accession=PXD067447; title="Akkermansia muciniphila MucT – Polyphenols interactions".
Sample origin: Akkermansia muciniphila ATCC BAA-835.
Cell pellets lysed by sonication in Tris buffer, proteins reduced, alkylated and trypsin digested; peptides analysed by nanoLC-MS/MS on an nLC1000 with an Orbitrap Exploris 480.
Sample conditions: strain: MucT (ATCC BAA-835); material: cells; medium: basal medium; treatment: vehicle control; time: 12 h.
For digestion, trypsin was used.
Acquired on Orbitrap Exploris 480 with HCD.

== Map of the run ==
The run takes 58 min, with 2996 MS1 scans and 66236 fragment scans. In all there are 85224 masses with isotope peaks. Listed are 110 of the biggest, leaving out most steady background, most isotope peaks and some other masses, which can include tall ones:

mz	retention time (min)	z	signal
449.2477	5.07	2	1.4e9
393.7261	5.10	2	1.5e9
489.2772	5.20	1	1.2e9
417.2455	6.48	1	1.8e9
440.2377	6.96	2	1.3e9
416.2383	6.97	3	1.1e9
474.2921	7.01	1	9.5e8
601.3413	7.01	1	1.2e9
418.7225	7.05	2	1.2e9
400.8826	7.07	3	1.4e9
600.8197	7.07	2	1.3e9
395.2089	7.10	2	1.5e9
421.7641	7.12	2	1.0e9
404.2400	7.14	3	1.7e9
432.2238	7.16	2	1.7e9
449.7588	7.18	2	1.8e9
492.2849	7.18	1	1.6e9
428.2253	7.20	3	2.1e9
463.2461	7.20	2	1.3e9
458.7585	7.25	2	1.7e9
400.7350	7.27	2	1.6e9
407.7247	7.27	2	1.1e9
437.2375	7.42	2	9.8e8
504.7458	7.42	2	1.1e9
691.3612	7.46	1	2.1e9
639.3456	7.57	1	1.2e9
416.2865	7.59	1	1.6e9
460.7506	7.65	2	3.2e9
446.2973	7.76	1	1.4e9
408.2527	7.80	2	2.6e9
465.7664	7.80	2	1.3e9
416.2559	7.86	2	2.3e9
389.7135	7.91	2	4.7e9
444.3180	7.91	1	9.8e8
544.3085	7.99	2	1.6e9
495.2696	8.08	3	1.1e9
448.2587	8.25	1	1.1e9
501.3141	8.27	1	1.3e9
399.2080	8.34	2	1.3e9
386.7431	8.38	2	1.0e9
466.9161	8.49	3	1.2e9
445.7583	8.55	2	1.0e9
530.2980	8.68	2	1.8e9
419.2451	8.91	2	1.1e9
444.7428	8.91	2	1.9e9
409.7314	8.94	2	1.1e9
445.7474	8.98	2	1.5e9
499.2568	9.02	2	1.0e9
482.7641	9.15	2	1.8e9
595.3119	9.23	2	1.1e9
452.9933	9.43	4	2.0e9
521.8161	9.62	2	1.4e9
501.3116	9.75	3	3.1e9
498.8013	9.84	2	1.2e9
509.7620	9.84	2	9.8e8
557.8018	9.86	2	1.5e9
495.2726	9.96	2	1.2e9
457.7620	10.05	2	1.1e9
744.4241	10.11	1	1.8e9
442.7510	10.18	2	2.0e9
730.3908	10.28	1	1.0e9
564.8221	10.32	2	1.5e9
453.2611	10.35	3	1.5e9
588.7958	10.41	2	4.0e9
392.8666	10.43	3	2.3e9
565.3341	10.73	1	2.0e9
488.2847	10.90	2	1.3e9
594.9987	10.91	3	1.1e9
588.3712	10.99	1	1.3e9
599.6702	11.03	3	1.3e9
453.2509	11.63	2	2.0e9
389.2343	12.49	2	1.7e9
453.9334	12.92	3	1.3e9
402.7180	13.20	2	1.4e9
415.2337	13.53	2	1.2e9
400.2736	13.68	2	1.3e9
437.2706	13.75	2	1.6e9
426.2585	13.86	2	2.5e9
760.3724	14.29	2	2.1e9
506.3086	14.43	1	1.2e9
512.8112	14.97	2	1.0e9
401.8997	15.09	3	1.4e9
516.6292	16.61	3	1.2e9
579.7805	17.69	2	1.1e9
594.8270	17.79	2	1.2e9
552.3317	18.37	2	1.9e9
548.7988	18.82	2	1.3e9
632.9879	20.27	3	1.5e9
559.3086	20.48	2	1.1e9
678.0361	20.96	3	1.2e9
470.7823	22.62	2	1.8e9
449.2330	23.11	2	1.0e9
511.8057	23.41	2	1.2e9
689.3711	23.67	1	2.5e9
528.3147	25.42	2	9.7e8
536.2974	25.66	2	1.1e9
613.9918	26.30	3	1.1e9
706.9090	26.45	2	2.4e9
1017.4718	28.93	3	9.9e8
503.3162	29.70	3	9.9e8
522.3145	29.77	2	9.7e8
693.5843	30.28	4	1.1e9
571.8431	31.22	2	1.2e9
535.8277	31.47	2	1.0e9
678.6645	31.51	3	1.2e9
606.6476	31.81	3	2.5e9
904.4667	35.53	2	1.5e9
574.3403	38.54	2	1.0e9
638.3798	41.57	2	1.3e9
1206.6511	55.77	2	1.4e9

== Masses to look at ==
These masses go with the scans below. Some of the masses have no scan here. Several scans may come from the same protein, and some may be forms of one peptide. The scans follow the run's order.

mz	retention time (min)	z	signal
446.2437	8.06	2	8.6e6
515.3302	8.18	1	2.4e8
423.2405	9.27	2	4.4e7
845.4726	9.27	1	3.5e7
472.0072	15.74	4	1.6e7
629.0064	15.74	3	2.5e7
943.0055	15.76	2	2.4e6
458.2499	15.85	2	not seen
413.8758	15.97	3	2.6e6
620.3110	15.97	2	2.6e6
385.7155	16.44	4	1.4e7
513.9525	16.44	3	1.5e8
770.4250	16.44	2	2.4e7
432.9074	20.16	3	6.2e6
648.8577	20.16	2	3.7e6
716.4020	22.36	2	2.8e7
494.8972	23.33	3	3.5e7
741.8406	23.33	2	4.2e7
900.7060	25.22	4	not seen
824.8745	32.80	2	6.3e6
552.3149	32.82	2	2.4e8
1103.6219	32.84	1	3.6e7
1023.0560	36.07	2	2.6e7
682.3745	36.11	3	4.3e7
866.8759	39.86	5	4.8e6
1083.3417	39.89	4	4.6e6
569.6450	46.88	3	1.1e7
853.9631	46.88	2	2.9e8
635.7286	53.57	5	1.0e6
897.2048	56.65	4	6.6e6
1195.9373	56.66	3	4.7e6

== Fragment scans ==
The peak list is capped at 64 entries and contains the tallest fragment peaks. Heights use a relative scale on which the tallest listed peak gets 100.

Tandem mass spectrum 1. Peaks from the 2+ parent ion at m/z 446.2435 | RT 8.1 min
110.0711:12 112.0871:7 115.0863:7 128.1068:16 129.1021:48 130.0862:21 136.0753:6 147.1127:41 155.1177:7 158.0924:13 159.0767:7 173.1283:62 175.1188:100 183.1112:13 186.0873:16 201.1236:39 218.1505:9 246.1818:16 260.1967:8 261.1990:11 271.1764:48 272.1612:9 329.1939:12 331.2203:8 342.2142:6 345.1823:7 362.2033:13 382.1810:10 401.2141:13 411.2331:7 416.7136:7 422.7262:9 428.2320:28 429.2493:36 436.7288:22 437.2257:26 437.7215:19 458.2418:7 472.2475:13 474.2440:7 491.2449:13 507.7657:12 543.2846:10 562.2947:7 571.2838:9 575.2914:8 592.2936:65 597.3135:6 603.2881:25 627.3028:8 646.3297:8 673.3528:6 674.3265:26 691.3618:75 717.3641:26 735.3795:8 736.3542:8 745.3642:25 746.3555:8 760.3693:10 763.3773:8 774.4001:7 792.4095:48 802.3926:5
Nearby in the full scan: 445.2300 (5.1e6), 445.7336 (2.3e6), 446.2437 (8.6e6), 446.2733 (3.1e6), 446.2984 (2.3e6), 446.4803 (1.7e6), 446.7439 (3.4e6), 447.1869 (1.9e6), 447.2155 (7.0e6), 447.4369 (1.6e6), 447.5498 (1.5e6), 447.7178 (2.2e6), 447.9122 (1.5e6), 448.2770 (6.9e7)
Explained peaks:
129.1021 → y1-H2O
130.0862 → y1-NH3
147.1127 → y1
173.1283 → a2
183.1112 → b2-H2O
201.1236 → b2
362.2033 → y3
491.2449 → y4
592.2936 → y5
627.3028 → b6-NH3
673.3528 → y6-H2O
691.3618 → y6
774.4001 → y7-H2O
792.4095 → y7
Possible identities:
- VTVTENTK	99%

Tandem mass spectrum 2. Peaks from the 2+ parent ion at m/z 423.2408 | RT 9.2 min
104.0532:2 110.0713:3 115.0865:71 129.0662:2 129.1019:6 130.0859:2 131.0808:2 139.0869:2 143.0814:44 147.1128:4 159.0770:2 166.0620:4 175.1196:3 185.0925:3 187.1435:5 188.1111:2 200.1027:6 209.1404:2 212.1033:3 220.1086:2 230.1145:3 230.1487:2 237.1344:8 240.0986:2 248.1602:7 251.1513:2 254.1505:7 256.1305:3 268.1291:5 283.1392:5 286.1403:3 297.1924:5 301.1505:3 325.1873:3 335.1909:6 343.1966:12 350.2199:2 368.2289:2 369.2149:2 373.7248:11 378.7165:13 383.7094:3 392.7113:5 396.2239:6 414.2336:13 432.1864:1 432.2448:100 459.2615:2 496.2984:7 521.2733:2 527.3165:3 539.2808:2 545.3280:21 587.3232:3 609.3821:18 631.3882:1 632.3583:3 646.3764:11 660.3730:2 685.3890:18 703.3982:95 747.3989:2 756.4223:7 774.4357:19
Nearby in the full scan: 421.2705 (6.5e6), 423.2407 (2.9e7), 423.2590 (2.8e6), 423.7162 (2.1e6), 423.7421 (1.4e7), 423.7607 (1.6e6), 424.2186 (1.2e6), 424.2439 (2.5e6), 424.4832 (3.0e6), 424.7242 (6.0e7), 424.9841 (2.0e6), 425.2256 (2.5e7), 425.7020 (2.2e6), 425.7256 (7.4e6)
Explained peaks:
115.0865 → a2
129.0662 → internal AG
129.1019 → y1-H2O
130.0859 → y1-NH3
131.0808 → internal GT-CO
143.0814 → b2
147.1128 → y1
159.0770 → internal GT
185.0925 → internal PS
200.1027 → b3
212.1033 → internal AGT-H2O
230.1145 → internal AGT
230.1487 → y2-H2O
248.1602 → y2
268.1291 → internal PST-H2O
283.1392 → b4-H2O
286.1403 → internal PST
301.1505 → b4
335.1909 → y3
343.1966 → y7-H2O 2+
369.2149 → internal GTLP
378.7165 → y8-H2O 2+
396.2239 → b5-H2O
414.2336 → b5
432.2448 → y4
527.3165 → y5-H2O
545.3280 → y5
646.3764 → y6
685.3890 → y7-H2O
703.3982 → y7
756.4223 → y8-H2O
774.4357 → y8
Possible identities:
- AAGTLPSTK	99%

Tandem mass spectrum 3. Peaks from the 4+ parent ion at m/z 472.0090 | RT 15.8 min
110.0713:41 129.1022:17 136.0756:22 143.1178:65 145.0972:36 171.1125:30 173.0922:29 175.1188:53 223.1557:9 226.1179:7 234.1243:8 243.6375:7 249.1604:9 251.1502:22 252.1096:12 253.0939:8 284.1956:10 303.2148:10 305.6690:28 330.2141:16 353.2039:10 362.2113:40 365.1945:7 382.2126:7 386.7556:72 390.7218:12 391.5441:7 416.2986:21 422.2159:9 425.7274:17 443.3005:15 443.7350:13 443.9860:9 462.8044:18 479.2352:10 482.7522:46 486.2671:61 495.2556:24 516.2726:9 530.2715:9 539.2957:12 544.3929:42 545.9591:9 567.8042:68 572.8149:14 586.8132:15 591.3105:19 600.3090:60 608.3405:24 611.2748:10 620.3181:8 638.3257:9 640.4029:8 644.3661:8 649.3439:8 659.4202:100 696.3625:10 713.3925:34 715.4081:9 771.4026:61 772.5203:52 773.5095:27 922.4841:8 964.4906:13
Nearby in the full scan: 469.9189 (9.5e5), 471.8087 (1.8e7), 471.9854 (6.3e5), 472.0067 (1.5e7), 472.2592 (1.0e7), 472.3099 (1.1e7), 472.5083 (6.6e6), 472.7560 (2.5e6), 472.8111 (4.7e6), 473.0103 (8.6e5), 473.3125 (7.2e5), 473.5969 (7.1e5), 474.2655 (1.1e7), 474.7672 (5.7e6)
Explained peaks:
110.0713 → imm H
175.1188 → y1
223.1557 → a2
243.6375 → y4 2+
251.1502 → b2
252.1096 → internal GGH
365.1945 → internal HIN
391.5441 → b12 3+
422.2159 → internal GHIN
425.7274 → y7 2+
443.7350 → y17 4+
443.9860 → y17 4+ 13C
482.7522 → y9 2+
486.2671 → y4
539.2957 → y10 2+
567.8042 → y11 2+
586.8132 → b12 2+
591.3105 → y17 3+
600.3090 → y5
620.3181 → b6-H2O
638.3257 → b6
713.3925 → y6
964.4906 → y9
Possible identities:
- LHDKGSIGIGGHINPVDR	99%
Apparently also in the isolation window: GLIDKLKR (2+, m/z 471.81): b2 171.1125, b3 284.1956, y2 303.2148, y3 416.2986, y4 544.3929, b6 640.4029, y5 659.4202

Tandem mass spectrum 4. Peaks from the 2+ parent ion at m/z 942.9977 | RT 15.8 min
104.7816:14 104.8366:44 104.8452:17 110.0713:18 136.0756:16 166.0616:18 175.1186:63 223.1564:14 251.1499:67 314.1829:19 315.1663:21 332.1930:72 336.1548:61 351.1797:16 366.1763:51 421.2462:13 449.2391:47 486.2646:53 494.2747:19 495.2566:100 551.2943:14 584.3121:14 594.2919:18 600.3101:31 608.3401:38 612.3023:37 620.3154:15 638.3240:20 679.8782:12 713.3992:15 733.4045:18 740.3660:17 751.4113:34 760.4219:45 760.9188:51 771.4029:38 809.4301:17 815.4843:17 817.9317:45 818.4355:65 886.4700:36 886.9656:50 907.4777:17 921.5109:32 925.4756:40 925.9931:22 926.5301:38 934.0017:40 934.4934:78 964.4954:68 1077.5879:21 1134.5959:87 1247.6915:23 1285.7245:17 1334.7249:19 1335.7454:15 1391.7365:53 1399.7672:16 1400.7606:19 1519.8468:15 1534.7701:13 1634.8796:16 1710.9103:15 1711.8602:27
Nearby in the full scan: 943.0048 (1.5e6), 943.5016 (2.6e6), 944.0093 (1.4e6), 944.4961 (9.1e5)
The same neutral mass as scan 3, at another charge and at about the same time. Shared peaks include scan 3's b2, b6, y1, y4, y5, y6 and y9.
Explained peaks:
110.0713 → imm H
175.1186 → y1
223.1564 → a2
251.1499 → b2
315.1663 → internal GSIG
366.1763 → b3
486.2646 → y4
494.2747 → b4
551.2943 → b5
600.3101 → y5
620.3154 → b6-H2O
638.3240 → b6
713.3992 → y6
733.4045 → b7-H2O
751.4113 → b7
760.4219 → y15 2+
760.9188 → y15 2+ 13C
809.4301 → y16-NH3 2+
817.9317 → y16 2+
818.4355 → y16 2+ 13C
886.4700 → y17 2+
886.9656 → y17 2+ 13C
907.4777 → y8
921.5109 → b9
934.0017 → precursor-H2O 2+
934.4934 → precursor-NH3 2+
964.4954 → y9
1077.5879 → y10
1134.5959 → y11
1247.6915 → y12
1285.7245 → b13
1334.7249 → y13
1391.7365 → y14
1399.7672 → b14
1400.7606 → b14 13C
1519.8468 → y15
1634.8796 → y16
1710.9103 → b17
Possible identities:
- LHDKGSIGIGGHINPVDR	90%

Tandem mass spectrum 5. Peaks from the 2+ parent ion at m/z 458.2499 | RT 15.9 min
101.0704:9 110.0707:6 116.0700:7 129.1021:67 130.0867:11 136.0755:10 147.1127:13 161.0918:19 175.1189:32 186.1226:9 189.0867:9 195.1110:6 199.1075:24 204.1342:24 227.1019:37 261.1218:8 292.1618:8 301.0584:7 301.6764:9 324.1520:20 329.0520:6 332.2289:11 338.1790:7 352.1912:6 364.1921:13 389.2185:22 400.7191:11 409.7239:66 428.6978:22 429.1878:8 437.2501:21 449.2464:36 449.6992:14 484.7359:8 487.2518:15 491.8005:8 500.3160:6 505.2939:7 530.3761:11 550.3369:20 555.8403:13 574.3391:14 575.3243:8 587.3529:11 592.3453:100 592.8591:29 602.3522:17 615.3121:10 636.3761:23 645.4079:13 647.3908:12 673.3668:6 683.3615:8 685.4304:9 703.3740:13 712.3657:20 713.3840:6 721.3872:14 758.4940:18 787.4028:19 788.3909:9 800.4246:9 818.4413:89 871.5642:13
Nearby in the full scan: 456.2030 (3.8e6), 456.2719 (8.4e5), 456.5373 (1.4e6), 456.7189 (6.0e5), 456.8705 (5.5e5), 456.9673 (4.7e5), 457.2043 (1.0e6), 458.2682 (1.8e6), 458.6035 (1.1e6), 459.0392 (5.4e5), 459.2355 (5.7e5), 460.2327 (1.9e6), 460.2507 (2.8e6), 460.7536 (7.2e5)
Explained peaks:
129.1021 → y1-H2O
130.0867 → y1-NH3
136.0755 → imm Y
147.1127 → y1
186.1226 → y2-H2O
195.1110 → b2
199.1075 → internal PE-CO
204.1342 → y2
227.1019 → internal PE
261.1218 → internal PY
324.1520 → b3
332.2289 → y3
352.1912 → y6-H2O 2+
389.2185 → internal PYK
400.7191 → y7-H2O 2+
409.7239 → y7 2+
449.2464 → precursor-H2O 2+
575.3243 → y5-NH3
592.3453 → y5
615.3121 → internal PEPYK
703.3740 → y6-H2O
712.3657 → b6
721.3872 → y6
800.4246 → y7-H2O
818.4413 → y7
Possible identities:
- PPEPYKGK	99%

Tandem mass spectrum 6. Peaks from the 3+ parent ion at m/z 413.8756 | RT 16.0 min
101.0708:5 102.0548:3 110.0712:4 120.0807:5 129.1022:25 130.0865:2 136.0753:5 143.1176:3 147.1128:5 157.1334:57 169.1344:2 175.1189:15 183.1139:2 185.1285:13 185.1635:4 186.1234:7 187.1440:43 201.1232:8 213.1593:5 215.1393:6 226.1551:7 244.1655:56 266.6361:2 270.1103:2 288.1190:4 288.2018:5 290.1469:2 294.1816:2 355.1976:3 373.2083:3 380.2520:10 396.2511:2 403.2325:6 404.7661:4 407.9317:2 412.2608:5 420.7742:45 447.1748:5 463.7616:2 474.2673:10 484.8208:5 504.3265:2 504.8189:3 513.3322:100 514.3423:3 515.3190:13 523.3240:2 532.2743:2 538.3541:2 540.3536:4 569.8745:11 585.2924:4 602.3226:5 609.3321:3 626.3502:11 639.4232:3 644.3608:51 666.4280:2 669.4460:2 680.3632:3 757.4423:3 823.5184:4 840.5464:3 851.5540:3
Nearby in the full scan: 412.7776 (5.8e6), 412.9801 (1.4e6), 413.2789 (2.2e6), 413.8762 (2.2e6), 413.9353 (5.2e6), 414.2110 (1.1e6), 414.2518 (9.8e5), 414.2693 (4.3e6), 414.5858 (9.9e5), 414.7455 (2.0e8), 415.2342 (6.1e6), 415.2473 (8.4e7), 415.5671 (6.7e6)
Explained peaks:
102.0548 → imm E
110.0712 → imm H
120.0807 → imm F
129.1022 → y1-H2O
130.0865 → y1-NH3
147.1128 → y1
294.1816 → y2
447.1748 → b4
609.3321 → y5
680.3632 → y6
Possible identities:
- DGHHIAESVFK	90%

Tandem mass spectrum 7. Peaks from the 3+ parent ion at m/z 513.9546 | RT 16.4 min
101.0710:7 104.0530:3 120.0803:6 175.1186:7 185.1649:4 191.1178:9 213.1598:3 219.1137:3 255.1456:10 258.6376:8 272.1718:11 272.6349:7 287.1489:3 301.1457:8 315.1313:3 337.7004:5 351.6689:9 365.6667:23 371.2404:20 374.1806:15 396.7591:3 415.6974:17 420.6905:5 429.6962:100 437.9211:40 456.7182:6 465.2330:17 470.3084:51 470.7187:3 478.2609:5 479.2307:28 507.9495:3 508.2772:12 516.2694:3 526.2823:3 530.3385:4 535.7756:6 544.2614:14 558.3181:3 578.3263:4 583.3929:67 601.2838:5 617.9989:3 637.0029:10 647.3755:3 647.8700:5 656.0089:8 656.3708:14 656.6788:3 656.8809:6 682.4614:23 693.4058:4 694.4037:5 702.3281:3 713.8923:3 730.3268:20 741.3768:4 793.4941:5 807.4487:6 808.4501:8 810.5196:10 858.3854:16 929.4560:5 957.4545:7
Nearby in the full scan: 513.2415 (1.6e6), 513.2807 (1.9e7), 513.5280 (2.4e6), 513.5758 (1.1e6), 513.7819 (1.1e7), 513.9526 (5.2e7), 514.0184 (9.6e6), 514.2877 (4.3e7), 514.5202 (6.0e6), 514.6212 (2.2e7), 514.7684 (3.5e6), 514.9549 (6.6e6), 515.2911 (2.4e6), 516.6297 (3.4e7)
Explained peaks:
101.0710 → imm Q
175.1186 → y1
185.1649 → internal VL-CO
213.1598 → internal VL
255.1456 → y2-NH3
272.1718 → y2
272.6349 → b4 2+
301.1457 → b5 2+
315.1313 → internal GEQ
365.6667 → b6 2+
371.2404 → y3
420.6905 → b7-H2O 2+
429.6962 → b7 2+
470.3084 → y4
470.7187 → b8-NH3 2+
479.2307 → b8 2+
507.9495 → precursor-H2O 3+
508.2772 → precursor-NH3 3+
516.2694 → a4
535.7756 → b9 2+
544.2614 → b4
558.3181 → y10-H2O 2+
583.3929 → y5
601.2838 → b5
682.4614 → y6
702.3281 → a6
730.3268 → b6
793.4941 → y7-NH3
810.5196 → y7
858.3854 → b7
929.4560 → a8
957.4545 → b8
Possible identities:
- SRYHGEQVLVVPR	90%

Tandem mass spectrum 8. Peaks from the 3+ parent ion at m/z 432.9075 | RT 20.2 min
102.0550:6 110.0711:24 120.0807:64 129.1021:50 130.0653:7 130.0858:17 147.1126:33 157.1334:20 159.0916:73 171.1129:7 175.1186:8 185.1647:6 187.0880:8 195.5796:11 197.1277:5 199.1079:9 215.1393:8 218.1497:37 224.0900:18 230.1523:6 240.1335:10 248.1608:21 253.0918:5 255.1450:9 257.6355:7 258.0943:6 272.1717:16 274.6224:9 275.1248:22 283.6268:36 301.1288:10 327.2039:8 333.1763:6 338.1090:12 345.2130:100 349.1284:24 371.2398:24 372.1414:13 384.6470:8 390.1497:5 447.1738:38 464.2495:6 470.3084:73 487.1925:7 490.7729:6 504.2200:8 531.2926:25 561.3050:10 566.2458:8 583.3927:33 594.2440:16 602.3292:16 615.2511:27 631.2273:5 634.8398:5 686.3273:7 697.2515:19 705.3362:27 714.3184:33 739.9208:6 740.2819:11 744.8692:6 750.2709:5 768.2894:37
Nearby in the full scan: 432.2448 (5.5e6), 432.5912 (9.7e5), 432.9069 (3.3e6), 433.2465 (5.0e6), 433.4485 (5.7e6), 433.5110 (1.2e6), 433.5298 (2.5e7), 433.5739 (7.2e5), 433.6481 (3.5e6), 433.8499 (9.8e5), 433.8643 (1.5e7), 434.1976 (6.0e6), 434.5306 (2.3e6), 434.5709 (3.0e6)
Against scan 7, the neutral mass is about 243.14 Da lighter. Shared peaks include that scan's y1, y2, y3, y4 and y5. Moved by the same mass: scan 7's b4 to 301.1288 (b2 here), b6 to 487.1925 (b4 here), b7 to 615.2511 (b5 here), b8 to 714.3184 (b6 here).
Explained peaks:
102.0550 → imm E
110.0711 → imm H
175.1186 → y1
255.1450 → y2-NH3
272.1717 → y2
301.1288 → b2
371.2398 → y3
470.3084 → y4
487.1925 → b4
583.3927 → y5
615.2511 → b5
686.3273 → a6
714.3184 → b6
Possible identities:
- YHGEQVLVVPR	99%
Apparently also in the isolation window: HHDGFCAWPTK (3+, m/z 433.53): y1 147.1126, y2 248.1608, b2 275.1248, y3 345.2130, b3 390.1497, b4 447.1738, y4 531.2926, b5 594.2440, y5 602.3292, b6 697.2515, y6 705.3362, b7 768.2894

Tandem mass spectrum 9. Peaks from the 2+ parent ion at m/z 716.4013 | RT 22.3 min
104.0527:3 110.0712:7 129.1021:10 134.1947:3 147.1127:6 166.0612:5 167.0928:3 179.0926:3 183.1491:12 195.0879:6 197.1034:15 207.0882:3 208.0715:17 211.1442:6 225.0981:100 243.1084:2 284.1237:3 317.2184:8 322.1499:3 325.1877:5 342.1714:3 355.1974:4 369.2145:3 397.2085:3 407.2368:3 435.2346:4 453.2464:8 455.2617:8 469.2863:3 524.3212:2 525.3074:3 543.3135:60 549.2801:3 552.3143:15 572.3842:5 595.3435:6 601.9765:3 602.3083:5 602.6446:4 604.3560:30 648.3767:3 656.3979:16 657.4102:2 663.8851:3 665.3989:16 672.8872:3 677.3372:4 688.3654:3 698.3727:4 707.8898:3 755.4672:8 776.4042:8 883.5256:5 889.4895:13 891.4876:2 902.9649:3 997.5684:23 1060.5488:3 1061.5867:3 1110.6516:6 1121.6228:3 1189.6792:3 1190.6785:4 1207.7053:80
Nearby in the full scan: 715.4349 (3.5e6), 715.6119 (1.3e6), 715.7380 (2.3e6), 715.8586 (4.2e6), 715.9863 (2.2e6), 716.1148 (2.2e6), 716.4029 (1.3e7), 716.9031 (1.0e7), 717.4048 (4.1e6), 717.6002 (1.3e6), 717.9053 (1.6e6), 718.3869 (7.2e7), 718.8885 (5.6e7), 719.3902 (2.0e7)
Explained peaks:
110.0712 → imm H
129.1021 → y1-H2O
147.1127 → y1
183.1491 → internal PI-CO
197.1034 → a2
207.0882 → b2-H2O
211.1442 → internal PI
225.0981 → b2
243.1084 → internal NQ
284.1237 → internal PEG
317.2184 → y3
322.1499 → b3
325.1877 → internal PIN
397.2085 → internal IPEG
407.2368 → a4
435.2346 → b4
453.2464 → internal PINQ
455.2617 → internal INQV
525.3074 → y5-H2O
543.3135 → y5
549.2801 → b5
552.3143 → internal PINQV
604.3560 → y11 2+
656.3979 → y6
663.8851 → y12-H2O 2+
665.3989 → internal PINQVI
672.8872 → y12 2+
677.3372 → b6
707.8898 → precursor-NH3 2+
755.4672 → y7
776.4042 → b7
883.5256 → y8
889.4895 → b8
997.5684 → y9
1110.6516 → y10
1190.6785 → y11-NH3
1207.7053 → y11
Possible identities:
- SHPINQVIPEGLK	99%

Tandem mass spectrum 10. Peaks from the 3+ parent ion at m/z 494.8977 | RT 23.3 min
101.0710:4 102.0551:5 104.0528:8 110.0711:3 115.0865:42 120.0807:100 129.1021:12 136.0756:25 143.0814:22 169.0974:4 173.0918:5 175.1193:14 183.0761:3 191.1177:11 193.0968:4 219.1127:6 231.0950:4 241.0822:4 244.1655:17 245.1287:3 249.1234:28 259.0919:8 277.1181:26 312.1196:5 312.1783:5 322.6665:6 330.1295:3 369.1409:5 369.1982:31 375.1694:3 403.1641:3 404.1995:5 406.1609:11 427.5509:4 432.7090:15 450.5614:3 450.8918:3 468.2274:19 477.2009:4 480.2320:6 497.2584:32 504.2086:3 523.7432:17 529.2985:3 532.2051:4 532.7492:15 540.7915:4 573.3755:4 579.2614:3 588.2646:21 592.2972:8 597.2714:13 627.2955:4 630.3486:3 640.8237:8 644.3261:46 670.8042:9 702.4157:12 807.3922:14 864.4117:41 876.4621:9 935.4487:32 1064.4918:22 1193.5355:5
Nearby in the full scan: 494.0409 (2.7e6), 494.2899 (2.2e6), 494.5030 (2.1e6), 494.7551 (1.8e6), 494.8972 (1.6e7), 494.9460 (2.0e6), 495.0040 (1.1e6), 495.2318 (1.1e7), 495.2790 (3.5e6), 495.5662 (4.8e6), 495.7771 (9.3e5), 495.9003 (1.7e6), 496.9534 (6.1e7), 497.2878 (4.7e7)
Explained peaks:
101.0710 → imm Q
102.0551 → imm E
110.0711 → imm H
115.0865 → a2
120.0807 → imm F
136.0756 → imm Y
143.0814 → b2
175.1193 → y1
191.1177 → internal AF-CO
219.1127 → internal AF
241.0822 → internal EE-H2O
249.1234 → internal FE-CO
259.0919 → internal EE
277.1181 → internal FE
312.1196 → internal EEA-H2O
312.1783 → y2
322.6665 → y5 2+
330.1295 → internal EEA
369.1982 → y3
404.1995 → y6 2+
406.1609 → internal FEE
432.7090 → y7 2+
468.2274 → y8 2+
477.2009 → internal AFEE
480.2320 → y4-NH3
497.2584 → y4
523.7432 → y9-H2O 2+
532.7492 → y9 2+
588.2646 → y10-H2O 2+
597.2714 → y10 2+
627.2955 → y5-NH3
644.3261 → y5
670.8042 → y11 2+
807.3922 → y6
864.4117 → y7
935.4487 → y8
1064.4918 → y9
1193.5355 → y10
Possible identities:
- AAFEEAGYFQGHR	99%

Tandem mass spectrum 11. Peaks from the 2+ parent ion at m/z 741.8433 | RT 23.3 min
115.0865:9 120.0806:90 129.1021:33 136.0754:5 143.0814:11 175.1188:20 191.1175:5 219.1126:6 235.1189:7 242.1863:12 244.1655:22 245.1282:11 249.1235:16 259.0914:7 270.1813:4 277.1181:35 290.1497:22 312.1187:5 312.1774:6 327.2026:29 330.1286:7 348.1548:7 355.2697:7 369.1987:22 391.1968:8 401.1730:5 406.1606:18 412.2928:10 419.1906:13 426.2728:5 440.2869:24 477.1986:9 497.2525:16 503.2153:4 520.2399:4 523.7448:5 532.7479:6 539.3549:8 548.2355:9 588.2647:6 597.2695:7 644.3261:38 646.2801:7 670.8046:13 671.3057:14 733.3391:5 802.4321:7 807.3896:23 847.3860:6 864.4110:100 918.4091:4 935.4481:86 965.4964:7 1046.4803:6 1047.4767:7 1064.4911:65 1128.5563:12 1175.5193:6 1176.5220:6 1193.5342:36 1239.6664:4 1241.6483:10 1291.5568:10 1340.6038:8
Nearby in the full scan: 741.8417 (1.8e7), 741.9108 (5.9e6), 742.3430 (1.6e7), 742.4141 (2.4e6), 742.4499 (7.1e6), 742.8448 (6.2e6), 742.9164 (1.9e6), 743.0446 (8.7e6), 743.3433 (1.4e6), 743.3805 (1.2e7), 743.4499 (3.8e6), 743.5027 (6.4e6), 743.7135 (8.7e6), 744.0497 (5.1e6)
Same neutral mass as scan 10, at another charge and at about the same time. Shared peaks include scan 10's y6, y7, y8, y9, y9 2+, y10, y10 2+ and y11 2+.
Explained peaks:
115.0865 → a2
120.0806 → imm F
136.0754 → imm Y
143.0814 → b2
175.1188 → y1
191.1175 → internal AF-CO
219.1126 → internal AF
249.1235 → internal FE-CO
259.0914 → internal EE
277.1181 → internal FE
290.1497 → b3
312.1187 → internal EEA-H2O
312.1774 → y2
330.1286 → internal EEA
348.1548 → internal AFE
369.1987 → y3
391.1968 → a4
406.1606 → internal FEE
419.1906 → b4
477.1986 → internal AFEE
497.2525 → y4
520.2399 → a5
523.7448 → y9-H2O 2+
532.7479 → y9 2+
548.2355 → b5
588.2647 → y10-H2O 2+
597.2695 → y10 2+
644.3261 → y5
670.8046 → y11 2+
671.3057 → y11 2+ 13C
807.3896 → y6
847.3860 → y7-NH3
864.4110 → y7
935.4481 → y8
1046.4803 → y9-H2O
1047.4767 → y9-H2O 13C
1064.4911 → y9
1175.5193 → y10-H2O
1176.5220 → y10-H2O 13C
1193.5342 → y10
1340.6038 → y11
Possible identities:
- AAFEEAGYFQGHR	99%
Apparently also in the isolation window: LKIYYATTAVDPK (2+, m/z 741.92): b2 242.1863, y2 244.1655, b3 355.2697, y8 802.4321, y9 965.4964, y10 1128.5563, b11 1239.6664, y11 1241.6483

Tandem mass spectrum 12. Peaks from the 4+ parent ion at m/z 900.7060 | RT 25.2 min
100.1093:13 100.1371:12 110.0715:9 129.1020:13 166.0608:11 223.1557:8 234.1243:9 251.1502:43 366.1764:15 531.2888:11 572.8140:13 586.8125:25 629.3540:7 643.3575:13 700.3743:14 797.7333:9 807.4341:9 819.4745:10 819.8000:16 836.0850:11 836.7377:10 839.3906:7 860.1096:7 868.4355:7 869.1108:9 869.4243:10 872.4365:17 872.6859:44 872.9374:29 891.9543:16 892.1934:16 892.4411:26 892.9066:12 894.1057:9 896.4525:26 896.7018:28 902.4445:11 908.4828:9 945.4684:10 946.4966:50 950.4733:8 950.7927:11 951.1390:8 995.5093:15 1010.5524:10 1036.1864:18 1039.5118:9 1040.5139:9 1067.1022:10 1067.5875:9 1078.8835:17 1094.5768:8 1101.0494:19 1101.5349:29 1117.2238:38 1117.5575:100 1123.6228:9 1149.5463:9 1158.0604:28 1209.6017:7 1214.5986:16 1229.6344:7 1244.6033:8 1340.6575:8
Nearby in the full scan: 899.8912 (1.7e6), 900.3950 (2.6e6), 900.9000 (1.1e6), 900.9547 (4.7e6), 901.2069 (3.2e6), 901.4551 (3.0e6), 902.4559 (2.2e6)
Against scan 3, this peptide measures about 1714.79 Da heavier. Recurring here: scan 3's b2 and b12 2+. Moved by the same mass, divided by the ion's charge: that scan's y4 2+ to 1101.0494 (y20 2+ here), y17 4+ to 872.4365 (y33 4+ here).
Explained peaks:
110.0715 → imm H
223.1557 → a2
251.1502 → b2
366.1764 → b3
531.2888 → y5
586.8125 → b12 2+
643.3575 → b13 2+
700.3743 → b14 2+
797.7333 → b23 3+
807.4341 → y7
836.0850 → b24 3+
869.1108 → b25 3+
872.4365 → y33 4+
872.6859 → y33 4+ 13C
872.9374 → y33 4+ 13C2
896.4525 → precursor-NH3 4+
896.7018 → precursor-NH3 4+ 13C
908.4828 → y8
945.4684 → y17 2+
950.4733 → y27 3+
995.5093 → y9
1036.1864 → y30 3+
1078.8835 → y31 3+
1094.5768 → y10
1101.0494 → y20 2+
1117.2238 → y32 3+
1117.5575 → y32 3+ 13C
1149.5463 → y21-NH3 2+
1158.0604 → y21 2+
1209.6017 → y11
1214.5986 → y22 2+
1244.6033 → b24-H2O 2+
Possible identities:
- LHDKGSIGIGGHINPVDRQSGHDDVSTYLAGVER	90%

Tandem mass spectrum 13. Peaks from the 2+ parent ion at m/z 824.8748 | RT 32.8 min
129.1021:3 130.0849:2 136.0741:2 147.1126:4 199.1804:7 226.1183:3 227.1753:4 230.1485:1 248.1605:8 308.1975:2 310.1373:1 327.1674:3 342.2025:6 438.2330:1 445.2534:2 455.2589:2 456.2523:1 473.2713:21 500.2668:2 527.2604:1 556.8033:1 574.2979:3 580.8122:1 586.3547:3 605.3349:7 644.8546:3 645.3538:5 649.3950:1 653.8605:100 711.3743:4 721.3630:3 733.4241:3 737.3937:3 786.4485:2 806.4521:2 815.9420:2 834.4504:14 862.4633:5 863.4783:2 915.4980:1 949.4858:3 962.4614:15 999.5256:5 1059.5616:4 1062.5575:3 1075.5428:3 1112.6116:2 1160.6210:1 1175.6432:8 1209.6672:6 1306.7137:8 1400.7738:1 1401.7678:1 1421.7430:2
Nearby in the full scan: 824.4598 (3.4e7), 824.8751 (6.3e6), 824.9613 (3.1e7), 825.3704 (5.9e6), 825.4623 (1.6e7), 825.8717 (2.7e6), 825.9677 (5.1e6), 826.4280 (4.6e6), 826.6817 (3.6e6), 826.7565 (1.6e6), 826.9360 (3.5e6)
Explained peaks:
136.0741 → imm Y
473.2713 → y4-NH3
962.4614 → y8
1075.5428 → y9
Possible identities:
- YGCSYLPMDETLTR	60%
Apparently also in the isolation window: LLDPPLHEFLPQTK (2+, m/z 824.46): y1 147.1126, b2 227.1753, y2 248.1605, b3 342.2025, y5 586.3547, b6 649.3950, y6 733.4241, b7 786.4485, y7 862.4633, b8 915.4980, y8 999.5256, b9 1062.5575, y9 1112.6116, b10 1175.6432, y10 1209.6672, y11 1306.7137, y12 1421.7430

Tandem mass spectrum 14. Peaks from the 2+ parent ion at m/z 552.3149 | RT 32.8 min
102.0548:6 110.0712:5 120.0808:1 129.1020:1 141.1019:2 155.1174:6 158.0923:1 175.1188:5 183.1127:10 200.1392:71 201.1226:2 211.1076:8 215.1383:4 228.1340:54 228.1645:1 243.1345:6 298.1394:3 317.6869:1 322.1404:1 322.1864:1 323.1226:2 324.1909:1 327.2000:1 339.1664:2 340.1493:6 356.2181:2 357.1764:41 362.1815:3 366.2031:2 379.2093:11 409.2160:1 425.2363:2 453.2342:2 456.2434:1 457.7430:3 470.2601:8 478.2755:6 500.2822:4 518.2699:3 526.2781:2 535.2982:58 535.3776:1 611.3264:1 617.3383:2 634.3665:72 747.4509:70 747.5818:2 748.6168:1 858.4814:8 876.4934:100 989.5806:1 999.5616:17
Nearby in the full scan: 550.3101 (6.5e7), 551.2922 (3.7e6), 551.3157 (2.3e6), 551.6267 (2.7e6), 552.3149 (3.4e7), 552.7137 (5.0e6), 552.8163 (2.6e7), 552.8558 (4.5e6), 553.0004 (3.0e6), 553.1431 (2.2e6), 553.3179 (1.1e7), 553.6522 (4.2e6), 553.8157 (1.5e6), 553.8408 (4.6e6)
Explained peaks:
102.0548 → imm E
120.0808 → imm F
158.0923 → y1-NH3
175.1188 → y1
200.1392 → a2
211.1076 → b2-NH3
215.1383 → internal LE-CO
228.1340 → b2
243.1345 → internal LE
317.6869 → y6 2+
322.1864 → y2
339.1664 → b3-H2O
340.1493 → b3-NH3
356.2181 → internal LEI
357.1764 → b3
362.1815 → y3-NH3
379.2093 → y3
453.2342 → b4-NH3
470.2601 → b4
478.2755 → y4
518.2699 → y5-NH3
535.2982 → y5
617.3383 → y6-NH3
634.3665 → y6
747.4509 → y7
858.4814 → y8-H2O
876.4934 → y8
989.5806 → y9
Possible identities:
- NLEIVGVGFR	99%

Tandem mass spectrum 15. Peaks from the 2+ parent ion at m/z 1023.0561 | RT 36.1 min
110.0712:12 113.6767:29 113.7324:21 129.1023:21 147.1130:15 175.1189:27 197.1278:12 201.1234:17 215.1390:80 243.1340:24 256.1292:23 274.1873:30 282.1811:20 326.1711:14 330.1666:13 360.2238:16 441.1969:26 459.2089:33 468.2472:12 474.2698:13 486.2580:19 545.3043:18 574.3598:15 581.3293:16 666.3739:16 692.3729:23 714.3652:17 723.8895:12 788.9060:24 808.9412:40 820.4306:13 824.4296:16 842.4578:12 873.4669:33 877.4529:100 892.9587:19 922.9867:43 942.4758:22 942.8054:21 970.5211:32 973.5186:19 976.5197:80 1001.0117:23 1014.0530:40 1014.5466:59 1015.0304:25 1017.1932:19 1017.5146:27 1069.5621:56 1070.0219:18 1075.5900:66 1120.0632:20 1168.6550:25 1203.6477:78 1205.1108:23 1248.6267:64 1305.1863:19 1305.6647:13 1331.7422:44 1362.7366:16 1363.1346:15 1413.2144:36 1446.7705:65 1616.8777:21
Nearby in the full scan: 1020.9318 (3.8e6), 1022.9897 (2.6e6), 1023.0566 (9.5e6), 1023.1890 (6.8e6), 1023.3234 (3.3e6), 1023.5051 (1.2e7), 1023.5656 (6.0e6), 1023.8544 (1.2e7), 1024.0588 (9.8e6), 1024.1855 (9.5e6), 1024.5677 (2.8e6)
Explained peaks:
175.1189 → y1
201.1234 → b2
274.1873 → y2
282.1811 → b3-H2O
330.1666 → internal TVE
468.2472 → b5-H2O
474.2698 → y4
486.2580 → b5
545.3043 → y5
581.3293 → b6-H2O
666.3739 → y12 2+
692.3729 → y6
714.3652 → b7
723.8895 → y13 2+
808.9412 → y15 2+
820.4306 → y7
842.4578 → b8
873.4669 → y16 2+
877.4529 → y8
970.5211 → b9
973.5186 → y18 2+
976.5197 → y9
1014.0530 → precursor-H2O 2+
1014.5466 → precursor-NH3 2+
1075.5900 → y10
1168.6550 → b11
1203.6477 → y11
1331.7422 → y12
1446.7705 → y13
1616.8777 → y15
Possible identities:
- VTVEGIDKQVVGQFAAEVR	99%

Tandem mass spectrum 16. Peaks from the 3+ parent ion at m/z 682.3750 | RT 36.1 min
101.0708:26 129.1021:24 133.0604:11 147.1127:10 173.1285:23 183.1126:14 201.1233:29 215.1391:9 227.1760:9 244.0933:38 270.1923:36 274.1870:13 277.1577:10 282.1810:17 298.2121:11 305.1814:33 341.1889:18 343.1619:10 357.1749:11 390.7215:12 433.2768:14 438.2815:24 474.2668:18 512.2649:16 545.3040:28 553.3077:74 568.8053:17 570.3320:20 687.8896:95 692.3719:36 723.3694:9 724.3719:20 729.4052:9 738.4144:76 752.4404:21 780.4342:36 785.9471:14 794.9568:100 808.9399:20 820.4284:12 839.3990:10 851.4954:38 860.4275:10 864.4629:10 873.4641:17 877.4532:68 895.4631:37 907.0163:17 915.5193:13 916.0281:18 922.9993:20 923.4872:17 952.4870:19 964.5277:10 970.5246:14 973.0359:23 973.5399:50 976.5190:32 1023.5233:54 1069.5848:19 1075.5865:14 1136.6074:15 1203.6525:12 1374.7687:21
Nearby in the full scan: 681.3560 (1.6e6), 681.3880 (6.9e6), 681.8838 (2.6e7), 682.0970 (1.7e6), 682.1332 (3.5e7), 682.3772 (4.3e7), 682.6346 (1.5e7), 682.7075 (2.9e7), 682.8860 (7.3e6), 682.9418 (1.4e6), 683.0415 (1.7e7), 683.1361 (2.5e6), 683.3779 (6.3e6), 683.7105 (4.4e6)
Same neutral mass as scan 15, in a different charge state and at about the same time. The peaks in common include that scan's y6, y7, y8, y9, y10, y11, y15 2+ and y16 2+.
Explained peaks:
101.0708 → imm Q
173.1285 → a2
183.1126 → b2-H2O
201.1233 → b2
274.1870 → y2
282.1810 → b3-H2O
474.2668 → y4
545.3040 → y5
692.3719 → y6
780.4342 → y14 2+
808.9399 → y15 2+
820.4284 → y7
860.4275 → y8-NH3
864.4629 → y16-H2O 2+
873.4641 → y16 2+
877.4532 → y8
922.9993 → y17 2+
964.5277 → y18-H2O 2+
970.5246 → b9
976.5190 → y9
1069.5848 → b10
1075.5865 → y10
1203.6525 → y11
Possible identities:
- VTVEGIDKQVVGQFAAEVR	99%
Apparently also in the isolation window: RIPADQVDQLLTPIFDREAIKSAK (4+, m/z 681.88): y1 147.1127, b2 270.1923, y3 305.1814, y4 433.2768, b4 438.2815, b5 553.3077, b8 895.4631, b9 1023.5233, b10 1136.6074, y12 1374.7687

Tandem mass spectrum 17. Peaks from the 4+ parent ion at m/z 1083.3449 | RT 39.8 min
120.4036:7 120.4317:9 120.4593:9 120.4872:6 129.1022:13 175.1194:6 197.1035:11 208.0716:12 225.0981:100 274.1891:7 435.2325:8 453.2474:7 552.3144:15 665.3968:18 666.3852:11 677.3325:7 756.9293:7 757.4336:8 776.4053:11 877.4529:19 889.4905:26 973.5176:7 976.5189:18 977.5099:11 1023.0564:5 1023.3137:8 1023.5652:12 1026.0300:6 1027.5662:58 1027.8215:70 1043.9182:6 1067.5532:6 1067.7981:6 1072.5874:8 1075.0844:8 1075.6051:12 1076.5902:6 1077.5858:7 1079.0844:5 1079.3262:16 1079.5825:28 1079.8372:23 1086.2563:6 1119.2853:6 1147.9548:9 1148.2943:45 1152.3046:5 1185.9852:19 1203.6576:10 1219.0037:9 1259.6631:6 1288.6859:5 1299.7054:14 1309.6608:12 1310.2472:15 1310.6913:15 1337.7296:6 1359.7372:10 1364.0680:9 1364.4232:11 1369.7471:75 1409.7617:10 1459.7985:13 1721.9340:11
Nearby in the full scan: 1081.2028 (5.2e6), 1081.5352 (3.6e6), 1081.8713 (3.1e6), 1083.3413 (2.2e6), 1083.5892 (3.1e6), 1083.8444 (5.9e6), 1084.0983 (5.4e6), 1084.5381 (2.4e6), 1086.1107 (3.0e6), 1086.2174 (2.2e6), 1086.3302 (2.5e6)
Against scan 16, the neutral mass is about 2285.25 Da heavier. The peaks in common include scan 16's y2, y8, y9, y10 and y11.
Explained peaks:
175.1194 → y1
197.1035 → a2
225.0981 → b2
274.1891 → y2
435.2325 → b4
453.2474 → internal PINQ
552.3144 → internal PINQV
665.3968 → internal PINQVI
666.3852 → y12 2+
677.3325 → b6
756.9293 → b14 2+
757.4336 → b14 2+ 13C
776.4053 → b7
877.4529 → y8
889.4905 → b8
973.5176 → y18 2+
976.5189 → y9
1023.0564 → y19 2+
1023.5652 → y19 2+ 13C
1072.5874 → y30 3+
1075.6051 → y10
1079.0844 → precursor-NH3 4+
1079.3262 → precursor-NH3 4+ 13C
1079.5825 → b20 2+
1147.9548 → y32 3+
1203.6576 → y11
1409.7617 → y26 2+
Possible identities:
- SHPINQVIPEGLKVTVTENTKVTVEGIDKQVVGQFAAEVR	90%

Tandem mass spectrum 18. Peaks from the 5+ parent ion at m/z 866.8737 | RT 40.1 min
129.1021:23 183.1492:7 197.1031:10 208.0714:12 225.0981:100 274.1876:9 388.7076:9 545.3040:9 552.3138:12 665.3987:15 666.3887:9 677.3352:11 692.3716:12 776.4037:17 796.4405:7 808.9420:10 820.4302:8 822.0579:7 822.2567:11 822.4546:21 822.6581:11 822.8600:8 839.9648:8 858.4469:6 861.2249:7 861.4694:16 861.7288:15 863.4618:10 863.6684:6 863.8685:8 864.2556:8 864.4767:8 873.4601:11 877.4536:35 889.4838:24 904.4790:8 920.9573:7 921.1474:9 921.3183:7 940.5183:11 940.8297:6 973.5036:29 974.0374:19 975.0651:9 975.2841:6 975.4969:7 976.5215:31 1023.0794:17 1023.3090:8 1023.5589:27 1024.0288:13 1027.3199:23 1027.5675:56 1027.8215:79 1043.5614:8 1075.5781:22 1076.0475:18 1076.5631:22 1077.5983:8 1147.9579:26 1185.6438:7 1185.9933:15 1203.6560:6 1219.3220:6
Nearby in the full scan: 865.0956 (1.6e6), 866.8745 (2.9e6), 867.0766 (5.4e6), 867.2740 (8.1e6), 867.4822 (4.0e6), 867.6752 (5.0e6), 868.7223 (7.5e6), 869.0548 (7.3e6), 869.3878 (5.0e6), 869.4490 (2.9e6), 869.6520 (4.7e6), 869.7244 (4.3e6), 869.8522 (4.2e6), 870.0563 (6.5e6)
Same neutral mass as scan 17, in a different charge state and at about the same time. Shared peaks include that scan's b6, b7, b8, y2, y8, y9, y11 and y32 3+.
Explained peaks:
197.1031 → a2
225.0981 → b2
274.1876 → y2
388.7076 → b7 2+
545.3040 → y5
552.3138 → internal PINQV
665.3987 → internal PINQVI
677.3352 → b6
692.3716 → y6
776.4037 → b7
808.9420 → y15 2+
820.4302 → y7
822.0579 → y38 5+
822.2567 → y38 5+ 13C
822.4546 → y38 5+ 13C2
822.6581 → y38 5+ 13C3
863.4618 → precursor-NH3 5+
863.6684 → precursor-NH3 5+ 13C
863.8685 → precursor-NH3 5+ 13C2
873.4601 → y16 2+
877.4536 → y8
889.4838 → b8
976.5215 → y9
1075.5781 → y10
1147.9579 → y32 3+
1185.6438 → y33 3+
1203.6560 → y11
Possible identities:
- SHPINQVIPEGLKVTVTENTKVTVEGIDKQVVGQFAAEVR	90%

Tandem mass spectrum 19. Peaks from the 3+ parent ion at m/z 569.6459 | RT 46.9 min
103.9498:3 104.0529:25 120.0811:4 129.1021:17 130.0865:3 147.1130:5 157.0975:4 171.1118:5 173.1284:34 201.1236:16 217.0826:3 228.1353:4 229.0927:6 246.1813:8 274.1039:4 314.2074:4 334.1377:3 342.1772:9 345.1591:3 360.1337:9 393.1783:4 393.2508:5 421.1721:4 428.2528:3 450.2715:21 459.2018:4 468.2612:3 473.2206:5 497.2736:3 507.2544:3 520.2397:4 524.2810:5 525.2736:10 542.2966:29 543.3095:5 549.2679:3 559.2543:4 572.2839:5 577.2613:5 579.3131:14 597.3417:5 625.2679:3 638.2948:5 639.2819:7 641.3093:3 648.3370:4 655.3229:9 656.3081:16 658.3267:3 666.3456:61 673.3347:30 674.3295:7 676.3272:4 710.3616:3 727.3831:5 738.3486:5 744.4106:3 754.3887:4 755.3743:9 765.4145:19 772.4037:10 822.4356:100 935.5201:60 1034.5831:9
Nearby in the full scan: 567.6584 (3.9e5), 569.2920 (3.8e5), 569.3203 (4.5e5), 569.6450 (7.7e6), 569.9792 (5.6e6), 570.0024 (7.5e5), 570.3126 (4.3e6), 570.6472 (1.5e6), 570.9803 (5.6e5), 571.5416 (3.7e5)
Explained peaks:
104.0529 → imm M
120.0811 → imm F
129.1021 → y1-H2O
130.0865 → y1-NH3
147.1130 → y1
157.0975 → internal GV
171.1118 → internal IG
173.1284 → a2
201.1236 → b2
217.0826 → internal SE
228.1353 → internal LN
229.0927 → internal NN
246.1813 → y2
274.1039 → internal SEG
314.2074 → b3
334.1377 → internal EGF
342.1772 → internal LNN
345.1591 → internal NMV
360.1337 → internal NNM
393.2508 → y3
421.1721 → internal SEGF
428.2528 → b4
450.2715 → y4
459.2018 → internal NNMV
468.2612 → y9 2+
473.2206 → internal LNNM
524.2810 → b5-H2O
542.2966 → b5
579.3131 → y5
648.3370 → y6-H2O
655.3229 → b6-H2O
656.3081 → b6-NH3
666.3456 → y6
673.3347 → b6
744.4106 → a7
754.3887 → b7-H2O
755.3743 → b7-NH3
765.4145 → y7
772.4037 → b7
822.4356 → y8
935.5201 → y9
1034.5831 → y10
Possible identities:
- SLLNNMVIGVSEGFVK	99%

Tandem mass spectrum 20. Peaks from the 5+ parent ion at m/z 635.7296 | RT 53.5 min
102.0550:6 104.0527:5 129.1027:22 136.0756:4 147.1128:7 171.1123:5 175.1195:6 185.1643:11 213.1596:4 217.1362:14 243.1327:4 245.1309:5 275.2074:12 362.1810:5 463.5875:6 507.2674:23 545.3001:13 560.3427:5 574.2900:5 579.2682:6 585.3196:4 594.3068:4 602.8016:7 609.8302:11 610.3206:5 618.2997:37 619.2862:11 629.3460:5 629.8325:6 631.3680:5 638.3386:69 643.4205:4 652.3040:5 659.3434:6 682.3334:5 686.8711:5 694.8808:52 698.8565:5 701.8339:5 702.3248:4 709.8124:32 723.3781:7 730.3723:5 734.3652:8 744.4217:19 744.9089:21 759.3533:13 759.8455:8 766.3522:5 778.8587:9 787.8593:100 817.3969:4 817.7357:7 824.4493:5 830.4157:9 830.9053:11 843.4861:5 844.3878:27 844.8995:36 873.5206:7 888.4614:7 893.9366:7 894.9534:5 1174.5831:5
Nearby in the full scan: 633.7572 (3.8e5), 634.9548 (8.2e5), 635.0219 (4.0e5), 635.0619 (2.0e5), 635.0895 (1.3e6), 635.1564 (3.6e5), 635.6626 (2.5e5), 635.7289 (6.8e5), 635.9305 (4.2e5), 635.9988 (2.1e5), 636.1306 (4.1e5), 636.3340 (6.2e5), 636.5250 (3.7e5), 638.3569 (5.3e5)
Explained peaks:
102.0550 → imm E
129.1027 → y1-H2O
147.1128 → y1
171.1123 → internal GI
185.1643 → internal IV-CO
213.1596 → internal IV
243.1327 → internal LE
275.2074 → y2
463.5875 → y13 3+
545.3001 → y10 2+
560.3427 → y5
609.8302 → y11 2+
629.3460 → y12-H2O 2+
629.8325 → y12-NH3 2+
631.3680 → y6
638.3386 → y12 2+
652.3040 → b12 2+
694.8808 → y13 2+
709.8124 → b13 2+
744.4217 → y14 2+
759.3533 → b14 2+
778.8587 → b15-H2O 2+
787.8593 → b15 2+
844.3878 → b16 2+
873.5206 → y8
893.9366 → b17 2+
Possible identities:
- GDLEVDAHHTVEDVGIVLGECIKNALGDKK	90%

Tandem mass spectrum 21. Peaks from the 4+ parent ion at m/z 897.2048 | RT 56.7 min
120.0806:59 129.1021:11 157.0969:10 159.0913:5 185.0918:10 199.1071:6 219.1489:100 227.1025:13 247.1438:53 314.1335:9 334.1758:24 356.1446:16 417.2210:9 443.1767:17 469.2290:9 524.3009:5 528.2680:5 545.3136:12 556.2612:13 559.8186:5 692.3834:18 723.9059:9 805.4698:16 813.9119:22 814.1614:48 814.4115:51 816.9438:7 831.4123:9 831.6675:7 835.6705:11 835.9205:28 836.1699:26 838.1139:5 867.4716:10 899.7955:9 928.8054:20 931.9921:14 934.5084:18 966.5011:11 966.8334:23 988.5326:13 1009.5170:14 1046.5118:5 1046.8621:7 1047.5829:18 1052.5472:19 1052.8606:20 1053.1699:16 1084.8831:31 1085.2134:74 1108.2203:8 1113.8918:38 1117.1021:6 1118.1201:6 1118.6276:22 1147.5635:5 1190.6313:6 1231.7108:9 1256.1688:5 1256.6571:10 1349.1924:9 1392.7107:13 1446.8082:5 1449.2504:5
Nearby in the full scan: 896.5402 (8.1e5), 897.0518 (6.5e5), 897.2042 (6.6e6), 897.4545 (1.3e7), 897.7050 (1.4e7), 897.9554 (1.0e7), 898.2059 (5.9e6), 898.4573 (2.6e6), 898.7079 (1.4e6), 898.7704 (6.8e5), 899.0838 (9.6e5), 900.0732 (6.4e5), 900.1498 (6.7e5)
Explained peaks:
120.0806 → imm F
157.0969 → internal SP-CO
159.0913 → imm W
185.0918 → internal SP
199.1071 → internal PE-CO
219.1489 → a2
227.1025 → internal PE
247.1438 → b2
314.1335 → internal SPE
334.1758 → b3
356.1446 → internal PEE
417.2210 → y4
443.1767 → internal SPEE
469.2290 → internal PEEL
524.3009 → y9 2+
545.3136 → y5
556.2612 → internal PEELS
559.8186 → y10 2+
692.3834 → y6
723.9059 → y13 2+
805.4698 → y7
813.9119 → y28 4+
814.1614 → y28 4+ 13C
814.4115 → y28 4+ 13C2
816.9438 → y14 2+
835.6705 → y29 4+
835.9205 → y29 4+ 13C
836.1699 → y29 4+ 13C2
867.4716 → y15 2+
899.7955 → y23 3+
928.8054 → y24 3+
931.9921 → y16 2+
934.5084 → y8
966.5011 → y25 3+
966.8334 → y25 3+ 13C
988.5326 → y17 2+
1009.5170 → y26 3+
1084.8831 → y28 3+
1085.2134 → y28 3+ 13C
1113.8918 → y29 3+
1117.1021 → y19 2+
1118.6276 → y10
1190.6313 → y20 2+
1231.7108 → y11
1256.1688 → y21 2+
1349.1924 → y23 2+
1392.7107 → y24 2+
1446.8082 → y13
1449.2504 → y25 2+
Possible identities:
- FVSPEELSGEMFEKLETWSQLALELFKNRGA	99%

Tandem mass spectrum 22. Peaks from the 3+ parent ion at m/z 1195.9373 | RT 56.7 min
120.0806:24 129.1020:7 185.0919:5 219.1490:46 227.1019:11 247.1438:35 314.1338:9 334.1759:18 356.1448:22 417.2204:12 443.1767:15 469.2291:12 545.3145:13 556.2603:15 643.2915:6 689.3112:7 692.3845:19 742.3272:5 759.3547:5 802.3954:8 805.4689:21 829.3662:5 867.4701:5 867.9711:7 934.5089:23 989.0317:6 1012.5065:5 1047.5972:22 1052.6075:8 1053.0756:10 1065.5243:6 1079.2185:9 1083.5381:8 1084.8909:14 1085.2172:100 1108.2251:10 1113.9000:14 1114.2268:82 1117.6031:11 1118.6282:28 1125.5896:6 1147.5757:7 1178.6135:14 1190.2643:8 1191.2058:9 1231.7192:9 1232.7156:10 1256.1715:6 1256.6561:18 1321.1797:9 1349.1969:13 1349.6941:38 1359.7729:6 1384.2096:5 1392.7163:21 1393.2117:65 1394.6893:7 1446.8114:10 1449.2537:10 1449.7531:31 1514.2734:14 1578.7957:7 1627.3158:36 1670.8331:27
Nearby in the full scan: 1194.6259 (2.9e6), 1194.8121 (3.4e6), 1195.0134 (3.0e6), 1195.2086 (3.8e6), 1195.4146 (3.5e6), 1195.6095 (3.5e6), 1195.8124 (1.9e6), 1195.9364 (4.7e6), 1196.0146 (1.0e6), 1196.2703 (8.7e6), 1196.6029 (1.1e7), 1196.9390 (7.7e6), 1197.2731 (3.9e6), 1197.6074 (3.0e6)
Same neutral mass as scan 21, in a different charge state and at about the same time. Recurring here: that scan's y10, y11, y13, y15 2+, y21 2+, y23 2+, y24 2+ and y25 2+.
Explained peaks:
120.0806 → imm F
219.1490 → a2
247.1438 → b2
314.1338 → internal SPE
334.1759 → b3
356.1448 → internal PEE
417.2204 → y4
443.1767 → internal SPEE
469.2291 → internal PEEL
545.3145 → y5
556.2603 → internal PEELS
689.3112 → b6
692.3845 → y6
802.3954 → b7
805.4689 → y7
867.4701 → y15 2+
867.9711 → y15 2+ 13C
934.5089 → y8
1047.5972 → y9
1118.6282 → y10
1190.2643 → precursor-NH3 3+
1231.7192 → y11
1232.7156 → y11 13C
1256.1715 → y21 2+
1349.1969 → y23 2+
1349.6941 → y23 2+ 13C
1359.7729 → y12
1384.2096 → y24-NH3 2+
1392.7163 → y24 2+
1393.2117 → y24 2+ 13C
1446.8114 → y13
1449.2537 → y25 2+
1449.7531 → y25 2+ 13C
Possible identities:
- FVSPEELSGEMFEKLETWSQLALELFKNRGA	99%

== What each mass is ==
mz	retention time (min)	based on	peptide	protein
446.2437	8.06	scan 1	VTVTENTK	rplF
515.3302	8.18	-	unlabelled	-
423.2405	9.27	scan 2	AAGTLPSTK	hisB
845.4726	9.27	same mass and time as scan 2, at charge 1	AAGTLPSTK	hisB
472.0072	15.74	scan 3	LHDKGSIGIGGHINPVDR	Phosphoesterase (B2UP85)
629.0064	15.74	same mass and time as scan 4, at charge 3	LHDKGSIGIGGHINPVDR	Phosphoesterase (B2UP85)
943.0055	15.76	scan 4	LHDKGSIGIGGHINPVDR	Phosphoesterase (B2UP85)
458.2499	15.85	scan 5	PPEPYKGK	rplF
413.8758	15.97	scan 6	DGHHIAESVFK	hisB
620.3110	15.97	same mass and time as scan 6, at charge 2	DGHHIAESVFK	hisB
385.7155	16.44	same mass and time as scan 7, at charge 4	SRYHGEQVLVVPR	Phosphoesterase (B2UP85)
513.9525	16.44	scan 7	SRYHGEQVLVVPR	Phosphoesterase (B2UP85)
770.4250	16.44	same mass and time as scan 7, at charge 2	SRYHGEQVLVVPR	Phosphoesterase (B2UP85)
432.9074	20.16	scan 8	YHGEQVLVVPR	Phosphoesterase (B2UP85)
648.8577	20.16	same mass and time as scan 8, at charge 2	YHGEQVLVVPR	Phosphoesterase (B2UP85)
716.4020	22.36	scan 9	SHPINQVIPEGLK	rplF
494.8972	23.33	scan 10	AAFEEAGYFQGHR	Phosphoesterase (B2UP85)
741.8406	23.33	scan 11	AAFEEAGYFQGHR	Phosphoesterase (B2UP85)
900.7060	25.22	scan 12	LHDKGSIGIGGHINPVDRQSGHDDVSTYLAGVER	Phosphoesterase (B2UP85)
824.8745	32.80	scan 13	YGCSYLPMDETLTR (uncertain)	hisB, if the peptide is right
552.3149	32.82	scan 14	NLEIVGVGFR	rplF
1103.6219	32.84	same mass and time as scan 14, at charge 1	NLEIVGVGFR	rplF
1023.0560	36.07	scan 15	VTVEGIDKQVVGQFAAEVR	rplF
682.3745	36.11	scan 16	VTVEGIDKQVVGQFAAEVR	rplF
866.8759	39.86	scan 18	SHPINQVIPEGLKVTVTENTKVTVEGIDKQVVGQFAAEVR	rplF
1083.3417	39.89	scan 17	SHPINQVIPEGLKVTVTENTKVTVEGIDKQVVGQFAAEVR	rplF
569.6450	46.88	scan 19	SLLNNMVIGVSEGFVK	rplF
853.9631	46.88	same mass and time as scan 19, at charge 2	SLLNNMVIGVSEGFVK	rplF
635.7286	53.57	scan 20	GDLEVDAHHTVEDVGIVLGECIKNALGDKK	hisB
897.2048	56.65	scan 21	FVSPEELSGEMFEKLETWSQLALELFKNRGA	Phosphoesterase (B2UP85)
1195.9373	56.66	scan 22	FVSPEELSGEMFEKLETWSQLALELFKNRGA	Phosphoesterase (B2UP85)

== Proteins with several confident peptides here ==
- Scans 1, 5, 9, 14, 15, 16, 17, 18 and 19: 7 peptides of Large ribosomal subunit protein uL6 (rplF, B2UQM5). These scans cover residues 70-95, 110-149 and 153-160 of its 179 residues.
- Scans 2, 6 and 20: 3 peptides of Imidazoleglycerol-phosphate dehydratase (hisB, B2UL23). These scans cover residues 57-86, 159-169 and 185-193 of its 196 residues. Scan 13 may belong here too.
- Scans 3, 4, 7, 8, 10, 11, 12, 21 and 22: 6 peptides of Phosphoesterase (Amuc_2046, B2UP85). These scans cover residues 2-27, 86-119 and 176-206 of its 206 residues.